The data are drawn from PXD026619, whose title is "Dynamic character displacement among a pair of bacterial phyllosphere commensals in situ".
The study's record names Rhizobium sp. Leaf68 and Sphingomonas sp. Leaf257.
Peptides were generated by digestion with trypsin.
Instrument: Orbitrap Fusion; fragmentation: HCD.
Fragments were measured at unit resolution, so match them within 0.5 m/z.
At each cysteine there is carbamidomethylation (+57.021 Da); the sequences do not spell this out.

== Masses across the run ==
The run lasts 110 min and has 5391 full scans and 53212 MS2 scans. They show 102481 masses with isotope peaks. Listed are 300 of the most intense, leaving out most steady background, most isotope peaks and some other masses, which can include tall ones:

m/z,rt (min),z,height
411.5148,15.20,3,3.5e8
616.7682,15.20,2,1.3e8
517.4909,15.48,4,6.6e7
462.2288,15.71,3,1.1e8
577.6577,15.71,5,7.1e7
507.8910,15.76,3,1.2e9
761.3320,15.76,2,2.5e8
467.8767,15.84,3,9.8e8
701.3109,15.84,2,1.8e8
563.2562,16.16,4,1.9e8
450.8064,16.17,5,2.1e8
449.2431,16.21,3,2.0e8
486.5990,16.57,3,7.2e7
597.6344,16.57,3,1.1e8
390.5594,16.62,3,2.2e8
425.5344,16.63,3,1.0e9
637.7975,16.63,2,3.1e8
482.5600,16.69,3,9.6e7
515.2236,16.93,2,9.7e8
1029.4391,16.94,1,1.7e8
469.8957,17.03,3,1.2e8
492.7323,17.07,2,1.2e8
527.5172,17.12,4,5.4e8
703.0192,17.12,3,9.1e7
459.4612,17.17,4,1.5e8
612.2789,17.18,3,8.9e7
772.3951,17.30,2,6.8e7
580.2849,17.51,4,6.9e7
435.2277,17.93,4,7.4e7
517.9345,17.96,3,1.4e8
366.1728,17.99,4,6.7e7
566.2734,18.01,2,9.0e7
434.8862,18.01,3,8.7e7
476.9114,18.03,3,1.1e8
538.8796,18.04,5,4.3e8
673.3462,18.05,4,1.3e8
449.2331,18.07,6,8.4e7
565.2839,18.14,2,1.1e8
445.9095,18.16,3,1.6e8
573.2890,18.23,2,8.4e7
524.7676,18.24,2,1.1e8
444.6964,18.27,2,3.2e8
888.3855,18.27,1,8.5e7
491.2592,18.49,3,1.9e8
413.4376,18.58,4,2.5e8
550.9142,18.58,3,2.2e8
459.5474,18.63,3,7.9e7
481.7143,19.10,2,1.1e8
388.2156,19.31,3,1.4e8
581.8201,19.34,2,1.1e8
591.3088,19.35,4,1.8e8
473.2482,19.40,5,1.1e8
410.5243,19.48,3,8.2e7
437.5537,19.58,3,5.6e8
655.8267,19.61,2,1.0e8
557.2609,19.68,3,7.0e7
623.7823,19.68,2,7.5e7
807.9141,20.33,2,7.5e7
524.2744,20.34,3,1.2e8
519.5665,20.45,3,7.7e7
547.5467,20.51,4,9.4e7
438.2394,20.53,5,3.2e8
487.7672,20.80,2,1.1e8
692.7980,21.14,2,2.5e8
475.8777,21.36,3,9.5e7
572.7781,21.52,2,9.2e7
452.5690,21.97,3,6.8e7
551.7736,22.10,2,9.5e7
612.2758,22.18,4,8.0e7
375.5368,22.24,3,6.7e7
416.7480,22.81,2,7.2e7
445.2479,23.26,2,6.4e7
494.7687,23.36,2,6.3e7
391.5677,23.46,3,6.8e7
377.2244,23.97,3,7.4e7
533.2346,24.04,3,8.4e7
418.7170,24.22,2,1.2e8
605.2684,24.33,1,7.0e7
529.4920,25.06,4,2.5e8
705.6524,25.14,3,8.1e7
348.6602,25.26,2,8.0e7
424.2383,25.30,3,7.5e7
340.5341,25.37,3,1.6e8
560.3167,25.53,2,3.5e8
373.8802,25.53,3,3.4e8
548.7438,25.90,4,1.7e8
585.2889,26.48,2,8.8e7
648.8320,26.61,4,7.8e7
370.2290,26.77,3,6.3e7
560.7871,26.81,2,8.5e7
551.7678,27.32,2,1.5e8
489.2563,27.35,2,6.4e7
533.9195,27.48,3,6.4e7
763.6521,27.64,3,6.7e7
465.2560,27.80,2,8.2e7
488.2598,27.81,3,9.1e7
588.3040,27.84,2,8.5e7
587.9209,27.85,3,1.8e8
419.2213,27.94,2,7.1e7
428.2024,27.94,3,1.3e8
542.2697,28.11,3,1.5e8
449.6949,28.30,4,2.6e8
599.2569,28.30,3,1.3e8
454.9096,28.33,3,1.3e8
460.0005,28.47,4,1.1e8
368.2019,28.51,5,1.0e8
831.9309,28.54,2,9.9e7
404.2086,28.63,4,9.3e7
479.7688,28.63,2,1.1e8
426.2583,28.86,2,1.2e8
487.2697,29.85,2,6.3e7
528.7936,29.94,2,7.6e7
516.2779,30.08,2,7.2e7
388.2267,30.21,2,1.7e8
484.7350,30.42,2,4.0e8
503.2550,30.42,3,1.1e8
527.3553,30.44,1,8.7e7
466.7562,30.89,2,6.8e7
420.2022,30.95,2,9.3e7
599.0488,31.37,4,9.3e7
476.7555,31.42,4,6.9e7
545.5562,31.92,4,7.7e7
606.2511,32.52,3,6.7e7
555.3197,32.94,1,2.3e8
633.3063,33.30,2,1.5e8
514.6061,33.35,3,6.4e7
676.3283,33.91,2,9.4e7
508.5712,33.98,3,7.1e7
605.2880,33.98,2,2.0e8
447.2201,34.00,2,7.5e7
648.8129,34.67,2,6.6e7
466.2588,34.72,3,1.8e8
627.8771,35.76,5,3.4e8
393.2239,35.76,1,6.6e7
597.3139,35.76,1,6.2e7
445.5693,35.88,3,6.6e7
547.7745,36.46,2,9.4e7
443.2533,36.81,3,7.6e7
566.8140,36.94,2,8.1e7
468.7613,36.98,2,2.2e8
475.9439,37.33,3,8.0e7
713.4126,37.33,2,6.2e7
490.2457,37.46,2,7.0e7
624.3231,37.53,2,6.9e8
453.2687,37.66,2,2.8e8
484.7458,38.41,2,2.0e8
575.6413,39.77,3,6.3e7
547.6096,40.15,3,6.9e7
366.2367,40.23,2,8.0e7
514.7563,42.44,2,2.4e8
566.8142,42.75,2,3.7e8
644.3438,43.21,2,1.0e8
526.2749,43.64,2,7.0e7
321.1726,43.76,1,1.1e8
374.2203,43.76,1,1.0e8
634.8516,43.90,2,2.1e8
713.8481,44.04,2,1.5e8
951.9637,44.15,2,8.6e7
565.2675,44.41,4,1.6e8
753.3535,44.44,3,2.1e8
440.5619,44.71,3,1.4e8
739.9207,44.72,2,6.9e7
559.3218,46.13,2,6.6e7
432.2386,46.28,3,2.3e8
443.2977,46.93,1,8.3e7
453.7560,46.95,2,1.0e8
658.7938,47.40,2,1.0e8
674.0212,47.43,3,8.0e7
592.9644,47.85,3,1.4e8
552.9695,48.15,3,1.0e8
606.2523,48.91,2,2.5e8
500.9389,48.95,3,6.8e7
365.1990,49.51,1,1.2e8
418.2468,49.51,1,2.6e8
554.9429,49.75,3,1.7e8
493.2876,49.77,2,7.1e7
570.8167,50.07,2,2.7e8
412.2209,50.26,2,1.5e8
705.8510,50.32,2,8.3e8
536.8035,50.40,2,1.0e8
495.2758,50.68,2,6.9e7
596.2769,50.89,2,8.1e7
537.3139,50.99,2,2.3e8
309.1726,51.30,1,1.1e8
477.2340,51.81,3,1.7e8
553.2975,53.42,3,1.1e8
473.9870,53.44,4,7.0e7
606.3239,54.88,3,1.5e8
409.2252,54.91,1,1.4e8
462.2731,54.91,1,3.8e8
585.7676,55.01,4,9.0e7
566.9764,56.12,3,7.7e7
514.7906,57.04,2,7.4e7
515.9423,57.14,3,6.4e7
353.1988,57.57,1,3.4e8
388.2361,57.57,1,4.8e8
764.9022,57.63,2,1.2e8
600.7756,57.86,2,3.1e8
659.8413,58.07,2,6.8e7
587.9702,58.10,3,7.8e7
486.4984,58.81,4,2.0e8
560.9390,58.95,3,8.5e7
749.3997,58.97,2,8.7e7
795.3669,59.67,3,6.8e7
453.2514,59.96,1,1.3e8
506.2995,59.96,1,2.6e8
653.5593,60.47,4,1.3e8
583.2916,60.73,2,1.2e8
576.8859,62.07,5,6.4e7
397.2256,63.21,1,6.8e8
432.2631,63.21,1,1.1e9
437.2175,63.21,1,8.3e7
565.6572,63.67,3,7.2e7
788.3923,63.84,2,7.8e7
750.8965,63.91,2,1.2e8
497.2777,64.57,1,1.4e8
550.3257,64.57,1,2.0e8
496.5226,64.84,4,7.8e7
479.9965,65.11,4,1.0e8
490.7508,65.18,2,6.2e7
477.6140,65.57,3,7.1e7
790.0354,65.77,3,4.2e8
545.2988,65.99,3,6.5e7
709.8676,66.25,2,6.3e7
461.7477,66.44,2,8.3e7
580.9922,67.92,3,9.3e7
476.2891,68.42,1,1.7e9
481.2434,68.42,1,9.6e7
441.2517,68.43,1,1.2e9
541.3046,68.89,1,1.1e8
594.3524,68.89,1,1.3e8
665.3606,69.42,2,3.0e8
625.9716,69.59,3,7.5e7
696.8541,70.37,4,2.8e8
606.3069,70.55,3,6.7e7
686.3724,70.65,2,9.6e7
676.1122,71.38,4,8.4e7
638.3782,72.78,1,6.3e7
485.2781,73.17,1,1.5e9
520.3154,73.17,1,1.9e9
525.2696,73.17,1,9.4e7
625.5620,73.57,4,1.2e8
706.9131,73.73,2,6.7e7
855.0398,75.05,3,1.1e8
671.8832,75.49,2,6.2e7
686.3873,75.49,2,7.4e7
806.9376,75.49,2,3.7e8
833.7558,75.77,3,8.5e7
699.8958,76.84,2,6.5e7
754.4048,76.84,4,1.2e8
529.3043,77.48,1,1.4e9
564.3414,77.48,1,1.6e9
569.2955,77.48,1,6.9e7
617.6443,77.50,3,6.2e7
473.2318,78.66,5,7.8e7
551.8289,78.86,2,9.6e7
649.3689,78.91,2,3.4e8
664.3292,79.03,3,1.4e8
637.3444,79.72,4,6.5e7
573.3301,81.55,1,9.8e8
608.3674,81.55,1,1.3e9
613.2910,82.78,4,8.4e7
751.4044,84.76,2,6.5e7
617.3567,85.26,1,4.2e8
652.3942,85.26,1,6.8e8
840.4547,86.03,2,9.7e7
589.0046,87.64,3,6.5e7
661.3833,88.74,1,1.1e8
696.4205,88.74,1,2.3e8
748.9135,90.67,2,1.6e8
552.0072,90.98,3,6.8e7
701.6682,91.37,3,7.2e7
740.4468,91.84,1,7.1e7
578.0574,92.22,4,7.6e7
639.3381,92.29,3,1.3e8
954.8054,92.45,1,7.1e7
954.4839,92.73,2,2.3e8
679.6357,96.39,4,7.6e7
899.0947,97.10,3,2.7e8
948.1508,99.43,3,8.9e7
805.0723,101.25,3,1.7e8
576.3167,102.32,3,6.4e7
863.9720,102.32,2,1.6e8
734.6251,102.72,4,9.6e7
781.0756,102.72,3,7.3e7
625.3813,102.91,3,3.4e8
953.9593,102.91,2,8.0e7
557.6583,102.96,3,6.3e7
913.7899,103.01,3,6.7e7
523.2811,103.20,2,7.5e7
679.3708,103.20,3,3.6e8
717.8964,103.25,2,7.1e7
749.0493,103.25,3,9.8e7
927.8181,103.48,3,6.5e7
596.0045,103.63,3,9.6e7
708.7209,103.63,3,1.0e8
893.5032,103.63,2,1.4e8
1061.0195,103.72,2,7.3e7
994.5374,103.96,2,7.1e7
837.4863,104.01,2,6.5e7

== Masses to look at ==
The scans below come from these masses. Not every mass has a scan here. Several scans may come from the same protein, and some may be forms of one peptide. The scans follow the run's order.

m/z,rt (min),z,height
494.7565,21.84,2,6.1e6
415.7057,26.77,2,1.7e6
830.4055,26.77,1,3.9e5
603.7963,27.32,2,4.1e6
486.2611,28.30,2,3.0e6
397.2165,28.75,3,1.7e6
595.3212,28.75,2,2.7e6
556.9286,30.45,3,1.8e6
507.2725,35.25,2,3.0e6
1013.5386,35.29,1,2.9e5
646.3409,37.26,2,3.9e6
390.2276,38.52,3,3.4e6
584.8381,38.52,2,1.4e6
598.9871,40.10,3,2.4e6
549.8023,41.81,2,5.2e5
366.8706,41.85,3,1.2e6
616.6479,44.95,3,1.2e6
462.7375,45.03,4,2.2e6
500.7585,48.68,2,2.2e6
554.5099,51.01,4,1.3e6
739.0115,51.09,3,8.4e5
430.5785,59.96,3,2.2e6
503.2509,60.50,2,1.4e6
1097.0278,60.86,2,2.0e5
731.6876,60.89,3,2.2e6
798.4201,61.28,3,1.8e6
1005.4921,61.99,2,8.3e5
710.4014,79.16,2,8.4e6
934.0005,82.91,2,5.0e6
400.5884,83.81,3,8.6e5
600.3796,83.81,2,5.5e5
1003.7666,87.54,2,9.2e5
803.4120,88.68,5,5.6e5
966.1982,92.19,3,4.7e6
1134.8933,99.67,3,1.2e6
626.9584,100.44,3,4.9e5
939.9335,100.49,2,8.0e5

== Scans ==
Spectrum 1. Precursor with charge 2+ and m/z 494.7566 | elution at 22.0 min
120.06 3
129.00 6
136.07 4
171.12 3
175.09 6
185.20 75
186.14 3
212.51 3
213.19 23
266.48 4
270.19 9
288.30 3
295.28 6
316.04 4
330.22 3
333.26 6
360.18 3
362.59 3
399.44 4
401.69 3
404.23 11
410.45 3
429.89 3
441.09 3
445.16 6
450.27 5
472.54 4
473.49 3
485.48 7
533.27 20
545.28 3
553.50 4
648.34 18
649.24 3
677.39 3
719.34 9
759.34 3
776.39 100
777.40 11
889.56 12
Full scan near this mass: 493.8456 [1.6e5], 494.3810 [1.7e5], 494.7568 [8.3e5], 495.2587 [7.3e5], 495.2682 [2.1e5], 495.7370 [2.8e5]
Top candidate: VLGADEATGR (prob. 0.99)
Assignments: {"175.09": "y1", "185.20": "a2", "213.19": "b2", "270.19": "b3", "333.26": "y3", "360.18": "y7(2+)", "404.23": "y4", "533.27": "y5", "648.34": "y6", "649.24": "y6 isotope", "719.34": "y7", "759.34": "y8-NH3", "776.39": "y8", "777.40": "y8 isotope", "889.56": "y9"}

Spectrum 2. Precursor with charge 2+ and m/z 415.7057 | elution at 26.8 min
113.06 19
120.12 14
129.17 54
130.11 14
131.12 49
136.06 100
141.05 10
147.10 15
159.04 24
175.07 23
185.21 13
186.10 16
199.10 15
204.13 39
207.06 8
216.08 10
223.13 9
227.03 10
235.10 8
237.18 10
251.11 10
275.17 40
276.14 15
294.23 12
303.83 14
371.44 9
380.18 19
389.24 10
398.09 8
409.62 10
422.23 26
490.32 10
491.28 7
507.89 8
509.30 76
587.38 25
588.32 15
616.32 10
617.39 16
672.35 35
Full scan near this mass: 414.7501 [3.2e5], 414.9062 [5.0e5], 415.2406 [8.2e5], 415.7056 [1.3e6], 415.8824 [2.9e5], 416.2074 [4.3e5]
Top candidate: GTYSFAGK (prob. 0.98)
Assignments: {"120.12": "imm(F)", "129.17": "y1-H2O", "131.12": "a2", "136.06": "imm(Y)", "141.05": "b2-H2O", "147.10": "y1", "159.04": "b2", "186.10": "y2-H2O", "204.13": "y2", "275.17": "y3", "294.23": "a3", "422.23": "y4", "509.30": "y5", "672.35": "y6"}

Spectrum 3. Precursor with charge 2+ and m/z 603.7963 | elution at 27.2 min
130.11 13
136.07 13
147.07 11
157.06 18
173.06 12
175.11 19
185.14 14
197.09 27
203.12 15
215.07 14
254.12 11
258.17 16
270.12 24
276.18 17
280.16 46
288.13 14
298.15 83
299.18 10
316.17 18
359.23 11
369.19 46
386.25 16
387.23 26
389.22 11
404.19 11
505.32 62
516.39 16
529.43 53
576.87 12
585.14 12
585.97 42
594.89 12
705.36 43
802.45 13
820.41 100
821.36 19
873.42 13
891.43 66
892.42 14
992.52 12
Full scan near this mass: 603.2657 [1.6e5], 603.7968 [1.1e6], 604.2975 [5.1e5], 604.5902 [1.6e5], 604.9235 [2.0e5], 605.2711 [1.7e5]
Top candidate: [Acetyl]-ATTADTVTQEK (prob. 0.99)
Assignments: {"130.11": "y1-NH3", "147.07": "y1", "197.09": "b2-H2O", "215.07": "b2", "258.17": "y2-H2O", "276.18": "y2", "288.13": "a3", "298.15": "b3-H2O", "316.17": "b3", "359.23": "a4", "369.19": "b4-H2O", "386.25": "y3-H2O", "387.23": "b4", "404.19": "y3", "505.32": "y4", "594.89": "p-H2O(2+)", "705.36": "y6", "802.45": "y7-H2O", "820.41": "y7", "821.36": "y7 isotope", "873.42": "y8-H2O", "891.43": "y8", "892.42": "y8 isotope", "992.52": "y9"}

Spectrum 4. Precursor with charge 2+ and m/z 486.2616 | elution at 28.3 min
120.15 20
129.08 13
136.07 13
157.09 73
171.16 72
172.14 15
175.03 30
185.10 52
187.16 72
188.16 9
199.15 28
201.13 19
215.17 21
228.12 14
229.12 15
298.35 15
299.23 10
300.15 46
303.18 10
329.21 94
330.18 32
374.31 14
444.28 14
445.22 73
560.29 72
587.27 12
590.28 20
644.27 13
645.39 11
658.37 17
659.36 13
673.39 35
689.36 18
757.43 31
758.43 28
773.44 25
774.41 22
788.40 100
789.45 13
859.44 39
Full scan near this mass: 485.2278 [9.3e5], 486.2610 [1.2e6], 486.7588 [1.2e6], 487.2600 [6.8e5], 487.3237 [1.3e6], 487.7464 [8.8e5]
Top candidate: VVESLDPGR (prob. 0.99)
Assignments: {"157.09": "y1-H2O", "171.16": "a2", "175.03": "y1", "199.15": "b2", "215.17": "y2-NH3", "300.15": "a3", "329.21": "y3", "444.28": "y4", "644.27": "y6", "773.44": "y7"}

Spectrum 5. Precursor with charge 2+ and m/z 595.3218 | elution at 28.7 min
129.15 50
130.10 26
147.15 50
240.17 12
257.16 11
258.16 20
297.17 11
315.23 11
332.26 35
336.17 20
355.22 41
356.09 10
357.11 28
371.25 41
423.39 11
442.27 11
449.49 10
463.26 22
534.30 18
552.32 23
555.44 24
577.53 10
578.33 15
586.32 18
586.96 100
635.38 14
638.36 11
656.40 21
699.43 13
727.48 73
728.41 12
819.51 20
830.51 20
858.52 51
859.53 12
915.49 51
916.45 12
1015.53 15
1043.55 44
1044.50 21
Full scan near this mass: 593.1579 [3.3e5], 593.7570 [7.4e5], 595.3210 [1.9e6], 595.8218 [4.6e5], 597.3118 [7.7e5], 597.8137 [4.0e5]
Top candidate: RVDAITAMGQK (prob. 0.99)
Assignments: {"129.15": "a1 or y1-H2O", "147.15": "y1", "257.16": "y2-H2O", "258.16": "y2-NH3", "315.23": "y3-NH3", "332.26": "y3", "371.25": "b3", "442.27": "b4", "463.26": "y4", "534.30": "y5", "555.44": "b5", "586.32": "p-H2O(2+)", "635.38": "y6", "638.36": "b6-H2O", "656.40": "b6", "699.43": "a7", "727.48": "b7", "728.41": "b7 isotope", "819.51": "y8", "830.51": "a8", "858.52": "b8", "859.53": "b8 isotope", "915.49": "b9", "1015.53": "y10-H2O or a10", "1043.55": "b10", "1044.50": "b10 isotope"}

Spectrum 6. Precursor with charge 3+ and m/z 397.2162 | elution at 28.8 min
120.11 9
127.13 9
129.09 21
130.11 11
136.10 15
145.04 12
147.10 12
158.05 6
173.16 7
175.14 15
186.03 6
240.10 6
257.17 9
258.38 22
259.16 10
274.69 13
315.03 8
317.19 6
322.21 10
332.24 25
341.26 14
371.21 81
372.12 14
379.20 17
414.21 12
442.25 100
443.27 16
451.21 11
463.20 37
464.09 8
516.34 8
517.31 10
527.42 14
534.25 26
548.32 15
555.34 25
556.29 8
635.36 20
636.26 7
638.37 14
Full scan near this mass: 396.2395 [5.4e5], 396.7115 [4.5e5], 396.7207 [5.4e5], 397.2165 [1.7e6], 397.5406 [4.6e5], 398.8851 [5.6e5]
Same neutral mass as scan 5, at another charge and at about the same time. Recurring here: that scan's b3, b4, b5, y1, y3, y4, y5 and y6.
Top candidate: RVDAITAMGQK (prob. 0.99)
Assignments: {"147.10": "y1", "186.03": "b3(2+)", "257.17": "y2-H2O", "332.24": "y3", "371.21": "b3", "372.12": "b3 isotope", "414.21": "a4", "442.25": "b4", "443.27": "b4 isotope", "463.20": "y4", "464.09": "y4 isotope", "517.31": "y10(2+)", "534.25": "y5", "555.34": "b5", "556.29": "b5 isotope", "635.36": "y6", "636.26": "y6 isotope", "638.37": "b6-H2O"}

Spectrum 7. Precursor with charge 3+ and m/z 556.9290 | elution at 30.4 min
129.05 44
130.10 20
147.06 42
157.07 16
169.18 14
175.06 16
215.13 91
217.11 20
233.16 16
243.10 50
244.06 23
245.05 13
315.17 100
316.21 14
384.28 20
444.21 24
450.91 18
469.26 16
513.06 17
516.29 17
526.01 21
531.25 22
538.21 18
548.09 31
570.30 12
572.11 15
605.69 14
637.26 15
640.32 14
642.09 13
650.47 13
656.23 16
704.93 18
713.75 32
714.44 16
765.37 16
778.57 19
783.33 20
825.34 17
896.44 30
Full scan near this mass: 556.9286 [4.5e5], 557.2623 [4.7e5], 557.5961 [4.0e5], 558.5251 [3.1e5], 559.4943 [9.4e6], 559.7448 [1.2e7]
Top candidate: LEDTANELDHTDPAK (prob. 0.99)
Assignments: {"129.05": "y1-H2O", "147.06": "y1", "215.13": "a2", "243.10": "b2", "315.17": "y3", "531.25": "y5", "605.69": "y11(2+)", "656.23": "y12(2+)", "704.93": "y13-H2O(2+)", "713.75": "y13(2+)", "765.37": "y7-H2O", "778.57": "y14(2+)", "783.33": "y7", "896.44": "y8"}

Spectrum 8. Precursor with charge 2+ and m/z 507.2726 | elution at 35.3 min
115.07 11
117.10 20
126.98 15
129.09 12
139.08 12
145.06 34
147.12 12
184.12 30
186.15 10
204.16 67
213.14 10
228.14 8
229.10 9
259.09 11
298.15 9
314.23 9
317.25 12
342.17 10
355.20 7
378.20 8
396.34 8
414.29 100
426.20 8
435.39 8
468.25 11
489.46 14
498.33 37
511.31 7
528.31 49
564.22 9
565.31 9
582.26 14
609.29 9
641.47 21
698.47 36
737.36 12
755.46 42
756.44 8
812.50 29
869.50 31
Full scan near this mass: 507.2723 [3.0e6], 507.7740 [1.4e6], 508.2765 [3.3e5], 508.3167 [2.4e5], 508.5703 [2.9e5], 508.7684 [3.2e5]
Top candidate: GSGGGGLNPLGK (prob. 0.99)
Assignments: {"117.10": "a2", "126.98": "b2-H2O", "129.09": "y1-H2O", "145.06": "b2", "147.12": "y1", "184.12": "b3-H2O", "186.15": "y2-H2O", "204.16": "y2", "259.09": "b4", "298.15": "b5-H2O", "317.25": "y3", "355.20": "b6-H2O", "378.20": "y8(2+)", "396.34": "y4-H2O", "414.29": "y4", "435.39": "y10(2+)", "468.25": "b7-H2O", "498.33": "p-H2O(2+)", "511.31": "y5-NH3", "528.31": "y5", "582.26": "b8-H2O", "641.47": "y6", "698.47": "y7", "755.46": "y8", "756.44": "y8 isotope", "812.50": "y9", "869.50": "y10"}

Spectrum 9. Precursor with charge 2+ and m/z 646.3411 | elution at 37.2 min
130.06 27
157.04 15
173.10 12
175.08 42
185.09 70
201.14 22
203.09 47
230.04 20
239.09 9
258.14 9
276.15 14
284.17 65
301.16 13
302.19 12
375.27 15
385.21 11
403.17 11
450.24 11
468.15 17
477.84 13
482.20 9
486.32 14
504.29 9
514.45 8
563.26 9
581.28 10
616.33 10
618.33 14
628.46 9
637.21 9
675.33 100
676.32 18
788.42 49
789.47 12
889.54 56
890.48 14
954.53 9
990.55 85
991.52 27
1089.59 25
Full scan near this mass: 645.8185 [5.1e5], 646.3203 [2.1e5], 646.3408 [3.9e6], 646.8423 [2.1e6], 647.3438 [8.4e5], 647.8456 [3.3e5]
Top candidate: TTVTTLGNEVEK (prob. 0.99)
Assignments: {"130.06": "y1-NH3", "175.08": "a2", "185.09": "b2-H2O", "203.09": "b2", "258.14": "y2-H2O", "276.15": "y2", "284.17": "b3-H2O", "302.19": "b3", "375.27": "y3", "385.21": "b4-H2O", "403.17": "b4", "486.32": "b5-H2O or y4-H2O", "504.29": "y4 or b5", "618.33": "y5", "637.21": "p-H2O(2+)", "675.33": "y6", "676.32": "y6 isotope", "788.42": "y7", "789.47": "y7 isotope", "889.54": "y8", "890.48": "y8 isotope", "990.55": "y9", "991.52": "y9 isotope", "1089.59": "y10"}

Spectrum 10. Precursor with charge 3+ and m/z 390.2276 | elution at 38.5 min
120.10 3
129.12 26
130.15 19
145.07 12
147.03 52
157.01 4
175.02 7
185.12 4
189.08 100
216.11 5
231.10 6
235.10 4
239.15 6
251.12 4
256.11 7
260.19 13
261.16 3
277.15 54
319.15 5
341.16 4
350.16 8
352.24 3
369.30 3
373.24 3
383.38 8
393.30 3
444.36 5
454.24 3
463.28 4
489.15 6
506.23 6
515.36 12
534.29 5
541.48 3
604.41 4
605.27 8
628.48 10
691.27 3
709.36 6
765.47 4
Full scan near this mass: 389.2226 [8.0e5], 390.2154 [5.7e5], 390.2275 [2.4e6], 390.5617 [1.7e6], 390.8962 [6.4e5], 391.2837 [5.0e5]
Top candidate: SSQTHIAAILK (prob. 0.99)
Assignments: {"129.12": "y1-H2O", "147.03": "y1 or a2", "175.02": "b2", "260.19": "y2", "373.24": "y3", "383.38": "y7(2+)", "444.36": "y4", "515.36": "y5", "541.48": "y10(2+)", "628.48": "y6", "765.47": "y7"}

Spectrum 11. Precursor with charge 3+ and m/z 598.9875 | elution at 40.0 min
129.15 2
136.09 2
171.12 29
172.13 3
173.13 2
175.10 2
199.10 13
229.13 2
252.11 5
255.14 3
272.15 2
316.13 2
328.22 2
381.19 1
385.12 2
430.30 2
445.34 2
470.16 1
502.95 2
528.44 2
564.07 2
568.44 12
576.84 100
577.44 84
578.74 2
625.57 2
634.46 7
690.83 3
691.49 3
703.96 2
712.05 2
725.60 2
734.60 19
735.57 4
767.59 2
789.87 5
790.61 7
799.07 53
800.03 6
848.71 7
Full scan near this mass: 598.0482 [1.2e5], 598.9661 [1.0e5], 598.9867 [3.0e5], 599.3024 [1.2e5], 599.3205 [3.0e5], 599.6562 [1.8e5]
Top candidate: VVESLDPGRQGNLSAPR (prob. 0.99)
Assignments: {"171.12": "a2", "199.10": "b2", "255.14": "y2-NH3", "328.22": "b3", "385.12": "y11(3+)", "430.30": "y4", "576.84": "y11(2+)", "634.46": "y12(2+)", "690.83": "y13(2+)", "734.60": "y14(2+)", "789.87": "y15-H2O(2+)", "799.07": "y15(2+)", "848.71": "y16(2+)"}

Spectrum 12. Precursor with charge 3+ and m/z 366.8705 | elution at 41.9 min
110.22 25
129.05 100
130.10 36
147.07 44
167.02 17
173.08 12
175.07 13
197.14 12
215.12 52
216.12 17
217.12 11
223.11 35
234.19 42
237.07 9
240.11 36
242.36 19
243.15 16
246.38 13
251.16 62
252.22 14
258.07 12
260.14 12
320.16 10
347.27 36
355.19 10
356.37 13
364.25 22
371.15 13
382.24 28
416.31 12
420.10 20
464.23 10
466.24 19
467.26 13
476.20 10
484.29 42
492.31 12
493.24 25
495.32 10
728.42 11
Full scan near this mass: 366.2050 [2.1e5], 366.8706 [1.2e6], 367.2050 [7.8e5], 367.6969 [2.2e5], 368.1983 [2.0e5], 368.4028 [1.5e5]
Top candidate: LEQMIHLSK (prob. 0.99)
Assignments: {"110.22": "imm(H)", "129.05": "y1-H2O", "147.07": "y1", "215.12": "a2", "234.19": "y2", "347.27": "y3", "371.15": "b3", "484.29": "y4", "493.24": "y8(2+)", "728.42": "y6"}

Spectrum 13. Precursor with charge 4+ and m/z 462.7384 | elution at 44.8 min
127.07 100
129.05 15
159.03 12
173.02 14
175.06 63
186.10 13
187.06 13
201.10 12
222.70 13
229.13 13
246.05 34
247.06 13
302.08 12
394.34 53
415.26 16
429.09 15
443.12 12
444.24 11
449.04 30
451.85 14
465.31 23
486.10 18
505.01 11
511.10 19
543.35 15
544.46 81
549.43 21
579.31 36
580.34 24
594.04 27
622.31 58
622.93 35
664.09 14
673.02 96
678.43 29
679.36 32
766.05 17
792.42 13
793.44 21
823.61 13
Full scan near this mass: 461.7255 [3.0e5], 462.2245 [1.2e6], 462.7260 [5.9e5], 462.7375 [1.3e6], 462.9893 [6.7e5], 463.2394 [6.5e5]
Top candidate: AMDGETGVGKDLTELRR (prob. 0.99)
Assignments: {"175.06": "y1 or a2", "222.70": "y3(2+)", "394.34": "y6(2+)", "449.04": "y12(3+)", "451.85": "y7(2+)", "486.10": "b5-H2O or y13-H2O(3+)", "511.10": "y14(3+)", "544.46": "y9(2+)", "549.43": "y15(3+)", "594.04": "y10(2+)", "622.31": "y11(2+)", "673.02": "y12(2+)", "766.05": "y14(2+)", "823.61": "y15(2+)"}

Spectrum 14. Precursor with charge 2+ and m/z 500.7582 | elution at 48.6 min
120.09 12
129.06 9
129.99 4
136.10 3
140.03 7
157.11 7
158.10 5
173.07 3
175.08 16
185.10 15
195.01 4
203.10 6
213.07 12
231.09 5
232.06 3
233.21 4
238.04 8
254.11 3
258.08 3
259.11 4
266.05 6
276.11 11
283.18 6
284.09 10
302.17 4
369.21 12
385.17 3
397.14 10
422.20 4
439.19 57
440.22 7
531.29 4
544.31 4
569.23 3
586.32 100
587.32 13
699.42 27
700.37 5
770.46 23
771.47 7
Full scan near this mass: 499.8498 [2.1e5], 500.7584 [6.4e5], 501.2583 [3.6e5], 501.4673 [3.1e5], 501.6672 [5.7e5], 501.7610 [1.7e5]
Top candidate: ETALFYTR (prob. 0.99)
Assignments: {"120.09": "imm(F)", "136.10": "imm(Y)", "157.11": "y1-H2O", "175.08": "y1", "203.10": "a2", "213.07": "b2-H2O", "231.09": "b2", "258.08": "y2-H2O", "259.11": "y2-NH3", "276.11": "y2", "284.09": "b3-H2O", "302.17": "b3", "397.14": "b4-H2O", "422.20": "y3-NH3", "439.19": "y3", "440.22": "y3 isotope", "544.31": "b5-H2O", "569.23": "y4-NH3", "586.32": "y4", "587.32": "y4 isotope", "699.42": "y5", "700.37": "y5 isotope", "770.46": "y6", "771.47": "y6 isotope"}

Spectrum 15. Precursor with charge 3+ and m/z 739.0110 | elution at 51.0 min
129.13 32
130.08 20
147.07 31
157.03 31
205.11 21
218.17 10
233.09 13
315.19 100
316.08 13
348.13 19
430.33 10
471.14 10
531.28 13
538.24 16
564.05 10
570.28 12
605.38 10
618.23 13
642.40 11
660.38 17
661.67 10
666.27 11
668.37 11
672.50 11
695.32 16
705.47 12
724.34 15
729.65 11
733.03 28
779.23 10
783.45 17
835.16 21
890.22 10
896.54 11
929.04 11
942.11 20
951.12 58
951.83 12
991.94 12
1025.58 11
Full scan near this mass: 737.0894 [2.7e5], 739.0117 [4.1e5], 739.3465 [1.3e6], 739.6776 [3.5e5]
Compared with scan 7, this peptide measures about 546.25 Da heavier. Recurring here: that scan's y1, y3, y5, y7 and y8.
Top candidate: TMDAKLEDTANELDHTDPAK (prob. 0.99)
Assignments: {"129.13": "y1-H2O", "147.07": "y1", "205.11": "a2", "218.17": "y2", "233.09": "b2", "315.19": "y3", "348.13": "b3", "430.33": "y4", "531.28": "y5", "570.28": "y10(2+)", "642.40": "b6-H2O", "660.38": "b6", "661.67": "y18(3+)", "668.37": "y6", "733.03": "p-H2O(3+)", "783.45": "y7", "835.16": "y15(2+)", "896.54": "y8", "942.11": "b17-H2O(2+)", "951.12": "b17(2+)", "991.94": "y18(2+)", "1025.58": "y9"}

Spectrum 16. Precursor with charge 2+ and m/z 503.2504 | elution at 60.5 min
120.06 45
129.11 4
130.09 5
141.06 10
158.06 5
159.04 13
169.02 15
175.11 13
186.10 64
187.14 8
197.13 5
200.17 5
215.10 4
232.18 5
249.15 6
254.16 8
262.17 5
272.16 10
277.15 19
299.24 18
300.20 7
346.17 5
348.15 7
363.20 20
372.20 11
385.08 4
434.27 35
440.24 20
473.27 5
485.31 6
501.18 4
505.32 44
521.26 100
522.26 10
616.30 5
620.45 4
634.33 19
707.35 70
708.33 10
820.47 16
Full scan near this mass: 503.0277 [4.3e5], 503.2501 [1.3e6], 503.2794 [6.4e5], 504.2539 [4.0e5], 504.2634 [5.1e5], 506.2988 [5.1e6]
Top candidate: ANLWSAMGR (prob. 0.99)
Assignments: {"159.04": "imm(W)", "169.02": "b2-NH3", "175.11": "y1", "186.10": "b2", "215.10": "y2-NH3", "232.18": "y2", "299.24": "b3", "346.17": "y3-NH3", "363.20": "y3", "434.27": "y4", "485.31": "b4", "521.26": "y5", "522.26": "y5 isotope", "707.35": "y6", "708.33": "y6 isotope", "820.47": "y7"}

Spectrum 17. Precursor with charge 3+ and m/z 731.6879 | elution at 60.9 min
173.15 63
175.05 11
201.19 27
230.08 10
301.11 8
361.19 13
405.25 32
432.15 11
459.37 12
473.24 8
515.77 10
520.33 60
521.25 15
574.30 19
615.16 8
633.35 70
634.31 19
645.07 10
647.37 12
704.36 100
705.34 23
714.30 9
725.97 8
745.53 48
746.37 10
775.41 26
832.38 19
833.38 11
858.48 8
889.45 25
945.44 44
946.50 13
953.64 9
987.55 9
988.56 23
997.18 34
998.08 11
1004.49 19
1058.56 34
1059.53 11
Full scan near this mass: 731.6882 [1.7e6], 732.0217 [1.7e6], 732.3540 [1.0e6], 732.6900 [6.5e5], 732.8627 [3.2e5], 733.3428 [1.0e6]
Top candidate: SLSSGRDELLMDNAAIDTER (prob. 0.99)
Assignments: {"173.15": "a2", "175.05": "y1", "201.19": "b2", "405.25": "y3", "432.15": "b5", "473.24": "b9(2+)", "520.33": "y4", "521.25": "y4 isotope", "633.35": "y5", "634.31": "y5 isotope", "704.36": "y6", "705.34": "y6 isotope", "725.97": "p-H2O(3+)", "745.53": "b14(2+)", "775.41": "y7", "832.38": "b8", "833.38": "b8 isotope", "889.45": "y8", "945.44": "b9 or b18(2+)", "953.64": "y17(2+)", "997.18": "y18(2+)", "1004.49": "y9", "1058.56": "b10", "1059.53": "b10 isotope"}

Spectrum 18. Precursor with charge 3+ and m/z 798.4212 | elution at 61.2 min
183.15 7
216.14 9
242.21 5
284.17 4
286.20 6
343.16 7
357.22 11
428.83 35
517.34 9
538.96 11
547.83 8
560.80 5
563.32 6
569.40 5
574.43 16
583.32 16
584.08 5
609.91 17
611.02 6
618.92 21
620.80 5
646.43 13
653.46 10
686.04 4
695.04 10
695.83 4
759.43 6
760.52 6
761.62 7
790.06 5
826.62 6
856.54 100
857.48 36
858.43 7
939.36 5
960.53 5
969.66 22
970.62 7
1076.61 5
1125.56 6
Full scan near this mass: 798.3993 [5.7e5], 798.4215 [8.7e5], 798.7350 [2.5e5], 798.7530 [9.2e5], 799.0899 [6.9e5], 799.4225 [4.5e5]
Top candidate: SQTAQIHEQAAASTIPLETLQR (prob. 0.90)
Assignments: {"216.14": "b2", "286.20": "y2-NH3", "428.83": "y7(2+)", "517.34": "y4", "538.96": "b10-H2O(2+)", "547.83": "b10(2+)", "574.43": "b11-H2O(2+)", "583.32": "b11(2+)", "609.91": "b12-H2O(2+)", "618.92": "b12(2+)", "646.43": "y5", "653.46": "b13-H2O(2+)", "686.04": "y13(2+)", "759.43": "y6", "760.52": "b15-H2O(2+)", "856.54": "y7", "857.48": "y7 isotope", "969.66": "y8", "970.62": "y8 isotope", "1076.61": "b10-H2O"}

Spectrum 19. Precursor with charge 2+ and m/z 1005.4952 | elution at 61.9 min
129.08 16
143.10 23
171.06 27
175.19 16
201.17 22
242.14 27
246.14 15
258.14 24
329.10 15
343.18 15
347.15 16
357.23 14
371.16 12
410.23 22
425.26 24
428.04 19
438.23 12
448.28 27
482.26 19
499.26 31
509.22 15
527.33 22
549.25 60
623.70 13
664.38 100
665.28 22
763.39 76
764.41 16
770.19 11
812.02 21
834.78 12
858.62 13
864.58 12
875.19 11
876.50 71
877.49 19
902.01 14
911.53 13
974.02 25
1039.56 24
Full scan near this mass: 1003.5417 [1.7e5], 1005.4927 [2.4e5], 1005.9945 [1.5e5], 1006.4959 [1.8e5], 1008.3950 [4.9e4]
Top candidate: GIAEGVENSNYLVDTTTAR (prob. 0.99)
Assignments: {"143.10": "a2", "171.06": "b2", "175.19": "y1", "242.14": "b3", "246.14": "y2", "343.18": "a4", "347.15": "y3", "371.16": "b4", "410.23": "b5-H2O", "448.28": "y4", "499.26": "a6", "509.22": "b6-H2O", "527.33": "b6", "549.25": "y5", "664.38": "y6", "665.28": "y6 isotope", "763.39": "y7", "764.41": "y7 isotope", "876.50": "y8", "877.49": "y8 isotope", "1039.56": "y9"}

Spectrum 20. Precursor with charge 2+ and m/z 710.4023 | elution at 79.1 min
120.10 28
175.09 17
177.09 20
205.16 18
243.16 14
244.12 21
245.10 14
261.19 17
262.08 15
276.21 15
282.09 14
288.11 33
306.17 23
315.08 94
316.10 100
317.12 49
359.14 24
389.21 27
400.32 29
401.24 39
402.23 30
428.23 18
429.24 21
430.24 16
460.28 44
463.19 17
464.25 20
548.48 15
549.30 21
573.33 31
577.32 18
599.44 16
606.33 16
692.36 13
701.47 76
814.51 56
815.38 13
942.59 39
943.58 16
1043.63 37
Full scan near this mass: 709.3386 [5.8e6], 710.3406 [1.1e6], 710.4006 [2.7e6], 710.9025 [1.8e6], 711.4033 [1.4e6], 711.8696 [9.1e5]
Top candidate: GFTATQLQIALTR (prob. 0.99)
Assignments: {"120.10": "imm(F)", "175.09": "y1", "177.09": "a2", "205.16": "b2", "276.21": "y2", "288.11": "b3-H2O", "306.17": "b3", "359.14": "b4-H2O", "389.21": "y3", "460.28": "y4", "573.33": "y5", "599.44": "y11-H2O(2+)", "606.33": "b6", "814.51": "y7", "815.38": "y7 isotope", "942.59": "y8", "943.58": "y8 isotope", "1043.63": "y9"}

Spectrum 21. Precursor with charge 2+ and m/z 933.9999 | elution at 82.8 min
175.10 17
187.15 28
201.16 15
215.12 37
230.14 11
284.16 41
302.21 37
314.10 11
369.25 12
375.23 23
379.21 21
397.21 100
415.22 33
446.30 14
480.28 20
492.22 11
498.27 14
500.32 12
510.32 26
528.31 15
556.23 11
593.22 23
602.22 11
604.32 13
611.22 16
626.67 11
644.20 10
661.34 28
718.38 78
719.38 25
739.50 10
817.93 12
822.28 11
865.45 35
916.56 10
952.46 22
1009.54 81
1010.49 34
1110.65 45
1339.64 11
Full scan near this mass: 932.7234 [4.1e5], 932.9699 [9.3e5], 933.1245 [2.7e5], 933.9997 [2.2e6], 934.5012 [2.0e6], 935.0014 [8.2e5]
Top candidate: TLSLLTQTGSFGGSAASLR (prob. 0.99)
Assignments: {"175.10": "y1", "187.15": "a2", "215.12": "b2", "284.16": "b3-H2O", "302.21": "b3", "375.23": "y3", "397.21": "b4-H2O", "415.22": "b4", "446.30": "y4", "500.32": "a5 or y5-NH3", "510.32": "b5-H2O", "528.31": "b5", "556.23": "y12(2+)", "604.32": "y6", "661.34": "y7", "718.38": "y8", "719.38": "y8 isotope", "739.50": "b7-H2O", "817.93": "y17-H2O(2+)", "865.45": "y9", "952.46": "y10", "1009.54": "y11", "1010.49": "y11 isotope", "1110.65": "y12", "1339.64": "y14"}

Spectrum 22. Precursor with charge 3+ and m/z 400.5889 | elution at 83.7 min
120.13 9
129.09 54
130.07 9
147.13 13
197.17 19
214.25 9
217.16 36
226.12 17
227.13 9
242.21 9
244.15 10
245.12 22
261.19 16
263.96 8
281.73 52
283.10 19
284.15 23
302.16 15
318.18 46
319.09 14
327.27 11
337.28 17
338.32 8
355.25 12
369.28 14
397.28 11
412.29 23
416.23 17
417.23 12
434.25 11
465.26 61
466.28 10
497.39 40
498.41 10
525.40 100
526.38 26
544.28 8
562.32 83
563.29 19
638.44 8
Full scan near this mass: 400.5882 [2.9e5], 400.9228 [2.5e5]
Top candidate: KLLGILPFGNK (prob. 0.99)
Assignments: {"120.13": "imm(F)", "129.09": "y1-H2O", "147.13": "y1", "214.25": "a2", "242.21": "b2", "244.15": "y2-NH3", "261.19": "y2", "281.73": "y5(2+)", "318.18": "y3", "327.27": "a3", "337.28": "b3-H2O", "355.25": "b3", "412.29": "b4", "465.26": "y4", "466.28": "y4 isotope", "525.40": "b5", "526.38": "b5 isotope", "562.32": "y5", "563.29": "y5 isotope", "638.44": "b6"}

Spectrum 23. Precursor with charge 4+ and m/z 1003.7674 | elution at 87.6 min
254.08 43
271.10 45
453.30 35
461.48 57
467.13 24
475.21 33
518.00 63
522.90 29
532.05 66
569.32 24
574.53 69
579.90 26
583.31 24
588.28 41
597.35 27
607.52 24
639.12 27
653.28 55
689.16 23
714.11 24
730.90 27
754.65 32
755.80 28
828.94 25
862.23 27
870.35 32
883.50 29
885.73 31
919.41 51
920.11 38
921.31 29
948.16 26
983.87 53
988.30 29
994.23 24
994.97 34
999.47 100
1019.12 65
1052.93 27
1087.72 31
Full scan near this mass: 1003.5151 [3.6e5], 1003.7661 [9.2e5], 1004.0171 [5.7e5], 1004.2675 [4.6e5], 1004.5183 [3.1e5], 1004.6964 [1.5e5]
Top candidate: NRPIKNLLILQGFSQDGAAWNGGTIYNAEDGKTYSAK picked at isotope +1 (prob. 0.85)
Assignments: {"271.10": "b2", "475.21": "b8(2+)", "532.05": "b9(2+)", "569.32": "y5", "588.28": "b10(2+)", "754.65": "b13(2+) or y7", "862.23": "b15(2+)", "919.41": "b16(2+)", "948.16": "b17(2+)", "983.87": "b18(2+) or y28(3+)", "988.30": "y18(2+)", "1019.12": "b19(2+)", "1087.72": "y21(2+)"}

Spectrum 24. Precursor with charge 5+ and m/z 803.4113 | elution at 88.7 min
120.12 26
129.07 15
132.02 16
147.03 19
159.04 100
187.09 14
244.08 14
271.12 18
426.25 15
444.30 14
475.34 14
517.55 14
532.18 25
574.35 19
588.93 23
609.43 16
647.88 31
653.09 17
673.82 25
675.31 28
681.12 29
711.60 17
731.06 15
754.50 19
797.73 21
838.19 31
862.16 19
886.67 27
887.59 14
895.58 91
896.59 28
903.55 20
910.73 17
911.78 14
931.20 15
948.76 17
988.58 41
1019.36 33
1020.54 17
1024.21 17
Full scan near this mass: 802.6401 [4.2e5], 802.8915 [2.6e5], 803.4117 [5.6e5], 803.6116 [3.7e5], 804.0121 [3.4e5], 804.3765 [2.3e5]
Top candidate: NRPIKNLLILQGFSQDGAAWN[Deamidated]GGTIYNAEDGKTYSAK picked at isotope +1 (prob. 0.75) or NRPIKNLLILQGFSQDGAAWNGGTIYN[Deamidated]AEDGKTYSAK picked at isotope +1 (prob. 0.05)
Assignments (best match): {"120.12": "imm(F)", "129.07": "y1-H2O", "147.03": "y1", "159.04": "imm(W)", "271.12": "b2", "475.34": "b8(2+)", "609.43": "b5", "673.82": "y12(2+) or b19-H2O(3+)", "681.12": "b12(2+)", "754.50": "y7 or b13(2+)", "838.19": "y16(2+)", "862.16": "b15(2+)", "895.58": "y17(2+)", "988.58": "y18(2+)", "1019.36": "b19(2+)", "1024.21": "y19(2+)"}

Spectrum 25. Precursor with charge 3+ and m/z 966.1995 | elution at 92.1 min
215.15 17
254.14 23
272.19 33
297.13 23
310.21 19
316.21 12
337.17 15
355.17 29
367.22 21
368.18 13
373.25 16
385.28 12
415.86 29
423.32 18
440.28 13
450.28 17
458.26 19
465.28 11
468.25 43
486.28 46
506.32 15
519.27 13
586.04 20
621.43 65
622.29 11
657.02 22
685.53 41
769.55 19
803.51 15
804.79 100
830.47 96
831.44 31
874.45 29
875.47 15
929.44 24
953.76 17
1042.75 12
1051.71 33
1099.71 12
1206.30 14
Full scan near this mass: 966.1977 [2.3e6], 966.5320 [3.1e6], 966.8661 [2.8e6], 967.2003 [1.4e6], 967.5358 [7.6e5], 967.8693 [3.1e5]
Top candidate: GLTLTPPDPVPTVAPAQAAGLVPVDDKTR (prob. 0.99)
Assignments: {"254.14": "b3-H2O", "272.19": "b3", "367.22": "b4-H2O or y6(2+)", "385.28": "b4", "415.86": "y7(2+)", "458.26": "a5", "465.28": "y8(2+)", "468.25": "b5-H2O", "486.28": "b5", "519.27": "y4", "586.04": "y11(2+)", "621.43": "y12(2+)", "685.53": "y13(2+)", "769.55": "y15(2+)", "804.79": "y24(3+) or y16(2+)", "830.47": "y7", "831.44": "y7 isotope", "874.45": "b9-H2O", "875.47": "b9-H2O isotope", "929.44": "y8", "953.76": "y19(2+)", "1042.75": "y9 or y21-H2O(2+)", "1051.71": "y21(2+)", "1099.71": "y10", "1206.30": "y24(2+)"}

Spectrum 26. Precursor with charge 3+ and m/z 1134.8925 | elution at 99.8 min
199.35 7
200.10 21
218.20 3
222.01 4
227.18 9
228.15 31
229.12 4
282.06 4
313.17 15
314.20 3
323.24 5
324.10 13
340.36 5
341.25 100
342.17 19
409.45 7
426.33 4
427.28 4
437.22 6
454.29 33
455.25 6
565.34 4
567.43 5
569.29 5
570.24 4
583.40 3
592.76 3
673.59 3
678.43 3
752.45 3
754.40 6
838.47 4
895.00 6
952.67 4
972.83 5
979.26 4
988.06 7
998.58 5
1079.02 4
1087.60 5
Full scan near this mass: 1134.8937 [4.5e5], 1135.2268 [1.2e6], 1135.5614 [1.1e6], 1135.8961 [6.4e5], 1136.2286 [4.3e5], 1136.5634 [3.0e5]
Top candidate: NLLILQGFSQDGAAWNGGTIYNAEDGKTYSAK (prob. 0.90)
Assignments: {"200.10": "a2 or y2-H2O", "218.20": "y2", "228.15": "b2", "313.17": "a3", "323.24": "b3-H2O", "324.10": "b3-NH3", "341.25": "b3", "437.22": "b4-NH3", "454.29": "b4", "455.25": "b4 isotope", "567.43": "b5", "569.29": "y5", "678.43": "b6-NH3", "752.45": "b7", "754.40": "y7", "895.00": "y17(2+)", "988.06": "y18(2+)", "998.58": "y9", "1087.60": "y21(2+)"}

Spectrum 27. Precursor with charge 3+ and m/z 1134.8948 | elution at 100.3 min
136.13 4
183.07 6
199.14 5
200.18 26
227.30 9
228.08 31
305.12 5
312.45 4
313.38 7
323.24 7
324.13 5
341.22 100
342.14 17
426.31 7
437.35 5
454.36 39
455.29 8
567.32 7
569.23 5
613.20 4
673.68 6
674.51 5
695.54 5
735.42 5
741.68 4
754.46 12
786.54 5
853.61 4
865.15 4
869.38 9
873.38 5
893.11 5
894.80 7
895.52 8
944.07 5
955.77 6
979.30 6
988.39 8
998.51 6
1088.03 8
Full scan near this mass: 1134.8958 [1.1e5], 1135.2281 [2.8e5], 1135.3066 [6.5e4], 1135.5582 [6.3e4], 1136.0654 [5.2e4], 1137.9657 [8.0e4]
The same precursor as scan 26 and at about the same time. Shared peaks include scan 26's b2, b3, b4, b5, y5, y7 and y9.
Top candidate: NLLILQGFSQDGAAWNGGTIYNAEDGKTYSAK (prob. 0.90)
Assignments: {"136.13": "imm(Y)", "200.18": "a2 or y2-H2O", "228.08": "b2", "305.12": "y3", "313.38": "a3", "323.24": "b3-H2O", "341.22": "b3", "437.35": "b4-NH3", "454.36": "b4", "455.29": "b4 isotope", "567.32": "b5", "569.23": "y5", "695.54": "b6", "735.42": "b7-NH3", "754.46": "y7", "865.15": "b16(2+)", "869.38": "y8", "998.51": "y9"}

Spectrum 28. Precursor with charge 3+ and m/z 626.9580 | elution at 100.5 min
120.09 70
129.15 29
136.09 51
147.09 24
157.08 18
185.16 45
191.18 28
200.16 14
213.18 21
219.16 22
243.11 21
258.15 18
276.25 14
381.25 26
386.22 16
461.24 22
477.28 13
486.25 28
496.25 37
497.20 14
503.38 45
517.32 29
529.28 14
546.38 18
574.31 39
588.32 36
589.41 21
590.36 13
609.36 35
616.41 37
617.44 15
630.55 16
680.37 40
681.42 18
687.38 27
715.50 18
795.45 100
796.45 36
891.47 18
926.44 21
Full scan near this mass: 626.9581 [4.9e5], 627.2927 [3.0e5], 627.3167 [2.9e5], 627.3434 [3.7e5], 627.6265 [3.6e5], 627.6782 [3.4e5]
Top candidate: AFQNIYDTMDAIDSFK (prob. 0.99)
Assignments: {"120.09": "imm(F)", "129.15": "y1-H2O", "136.09": "imm(Y)", "147.09": "y1", "191.18": "a2 or y3(2+)", "219.16": "b2", "276.25": "y2-H2O", "381.25": "y3", "461.24": "b4", "477.28": "b8(2+)", "496.25": "y4", "497.20": "y4 isotope", "574.31": "b5", "609.36": "y5", "680.37": "y6", "681.42": "y6 isotope", "795.45": "y7", "796.45": "y7 isotope", "926.44": "y8"}

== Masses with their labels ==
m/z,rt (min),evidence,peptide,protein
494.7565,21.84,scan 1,VLGADEATGR,Translocation/assembly module TamB domain-containing protein (A0ABU5LPZ6)
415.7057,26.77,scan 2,GTYSFAGK,Translocation/assembly module TamB domain-containing protein (A0ABU5LPZ6)
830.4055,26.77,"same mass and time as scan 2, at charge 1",GTYSFAGK,Translocation/assembly module TamB domain-containing protein (A0ABU5LPZ6)
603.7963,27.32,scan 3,[Acetyl]-ATTADTVTQEK,Toxic anion resistance protein (A0A7Y7UR53)
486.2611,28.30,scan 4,VVESLDPGR,Toxic anion resistance protein (A0A7Y7UR53)
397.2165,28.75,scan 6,RVDAITAMGQK,Toxic anion resistance protein (A0A7Y7UR53)
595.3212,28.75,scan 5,RVDAITAMGQK,Toxic anion resistance protein (A0A7Y7UR53)
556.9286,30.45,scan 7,LEDTANELDHTDPAK,Toxic anion resistance protein (A0A7Y7UR53)
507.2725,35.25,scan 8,GSGGGGLNPLGK,Translocation/assembly module TamB domain-containing protein (A0ABU5LPZ6)
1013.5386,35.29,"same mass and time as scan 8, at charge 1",GSGGGGLNPLGK,Translocation/assembly module TamB domain-containing protein (A0ABU5LPZ6)
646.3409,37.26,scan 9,TTVTTLGNEVEK,Toxic anion resistance protein (A0A7Y7UR53)
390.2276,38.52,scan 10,SSQTHIAAILK,Toxic anion resistance protein (A0A7Y7UR53)
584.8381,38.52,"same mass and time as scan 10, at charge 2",SSQTHIAAILK,Toxic anion resistance protein (A0A7Y7UR53)
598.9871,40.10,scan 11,VVESLDPGRQGNLSAPR,Toxic anion resistance protein (A0A7Y7UR53)
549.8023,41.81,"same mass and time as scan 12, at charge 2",LEQMIHLSK,Toxic anion resistance protein (A0A7Y7UR53)
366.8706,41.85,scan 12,LEQMIHLSK,Toxic anion resistance protein (A0A7Y7UR53)
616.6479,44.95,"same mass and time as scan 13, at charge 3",AMDGETGVGKDLTELRR,Toxic anion resistance protein (A0A7Y7UR53)
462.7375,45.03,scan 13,AMDGETGVGKDLTELRR,Toxic anion resistance protein (A0A7Y7UR53)
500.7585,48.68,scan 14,ETALFYTR,Toxic anion resistance protein (A0A7Y7UR53)
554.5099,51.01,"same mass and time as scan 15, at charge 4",TMDAKLEDTANELDHTDPAK,Toxic anion resistance protein (A0A7Y7UR53)
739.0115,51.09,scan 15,TMDAKLEDTANELDHTDPAK,Toxic anion resistance protein (A0A7Y7UR53)
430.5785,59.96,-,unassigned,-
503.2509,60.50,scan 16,ANLWSAMGR,Toxic anion resistance protein (A0A7Y7UR53)
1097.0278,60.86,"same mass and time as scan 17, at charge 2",SLSSGRDELLMDNAAIDTER,Toxic anion resistance protein (A0A7Y7UR53)
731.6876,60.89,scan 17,SLSSGRDELLMDNAAIDTER,Toxic anion resistance protein (A0A7Y7UR53)
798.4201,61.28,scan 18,SQTAQIHEQAAASTIPLETLQR,Toxic anion resistance protein (A0A7Y7UR53)
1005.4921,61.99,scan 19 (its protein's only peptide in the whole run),GIAEGVENSNYLVDTTTAR,thrB (rests on one peptide)
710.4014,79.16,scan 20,GFTATQLQIALTR,Translocation/assembly module TamB domain-containing protein (A0ABU5LPZ6)
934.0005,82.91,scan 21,TLSLLTQTGSFGGSAASLR,Translocation/assembly module TamB domain-containing protein (A0ABU5LPZ6)
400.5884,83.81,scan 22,KLLGILPFGNK,Toxic anion resistance protein (A0A7Y7UR53)
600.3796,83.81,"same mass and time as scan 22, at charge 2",KLLGILPFGNK,Toxic anion resistance protein (A0A7Y7UR53)
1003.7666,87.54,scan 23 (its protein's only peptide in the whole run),NRPIKNLLILQGFSQDGAAWNGGTIYNAEDGKTYSAK picked at isotope +1,DUF2147 domain-containing protein (A0ABU5LNG0) (rests on one peptide)
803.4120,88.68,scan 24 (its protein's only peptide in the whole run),NRPIKNLLILQGFSQDGAAWN[Deamidated]GGTIYNAEDGKTYSAK picked at isotope +1 (uncertain),DUF2147 domain-containing protein (A0ABU5LNG0) (rests on one peptide)
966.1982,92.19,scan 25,GLTLTPPDPVPTVAPAQAAGLVPVDDKTR,Toxic anion resistance protein (A0A7Y7UR53)
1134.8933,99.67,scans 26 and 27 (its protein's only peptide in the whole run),NLLILQGFSQDGAAWNGGTIYNAEDGKTYSAK,DUF2147 domain-containing protein (A0ABU5LNG0) (rests on one peptide)
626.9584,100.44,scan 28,AFQNIYDTMDAIDSFK,Toxic anion resistance protein (A0A7Y7UR53)
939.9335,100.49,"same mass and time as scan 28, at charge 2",AFQNIYDTMDAIDSFK,Toxic anion resistance protein (A0A7Y7UR53)

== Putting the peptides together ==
- Scans 1, 2, 8, 20 and 21: 5 peptides of Translocation/assembly module TamB domain-containing protein (N4G62_08225, A0ABU5LPZ6, Sphingomonas sanguinis). These scans cover residues 1221-1228, 1318-1329, 1341-1350 and 1374-1405 of its 1410 residues.
- Scans 3, 4, 5, 6, 7, 9, 10, 11, 12, 13, 14, 15, 16, 17, 18, 22, 25 and 28: 17 peptides of Toxic anion resistance protein (HKX05_14885, A0A7Y7UR53, Sphingomonas sanguinis). These scans cover residues 2-41, 68-78, 97-141, 151-219, 225-232, 317-354 and 363-374 of its 404 residues.
- Scans 23, 24, 26 and 27: 2 peptides of DUF2147 domain-containing protein (N4G62_05455, A0ABU5LNG0, Sphingomonas sanguinis). These scans cover residues 70-106 of its 135 residues.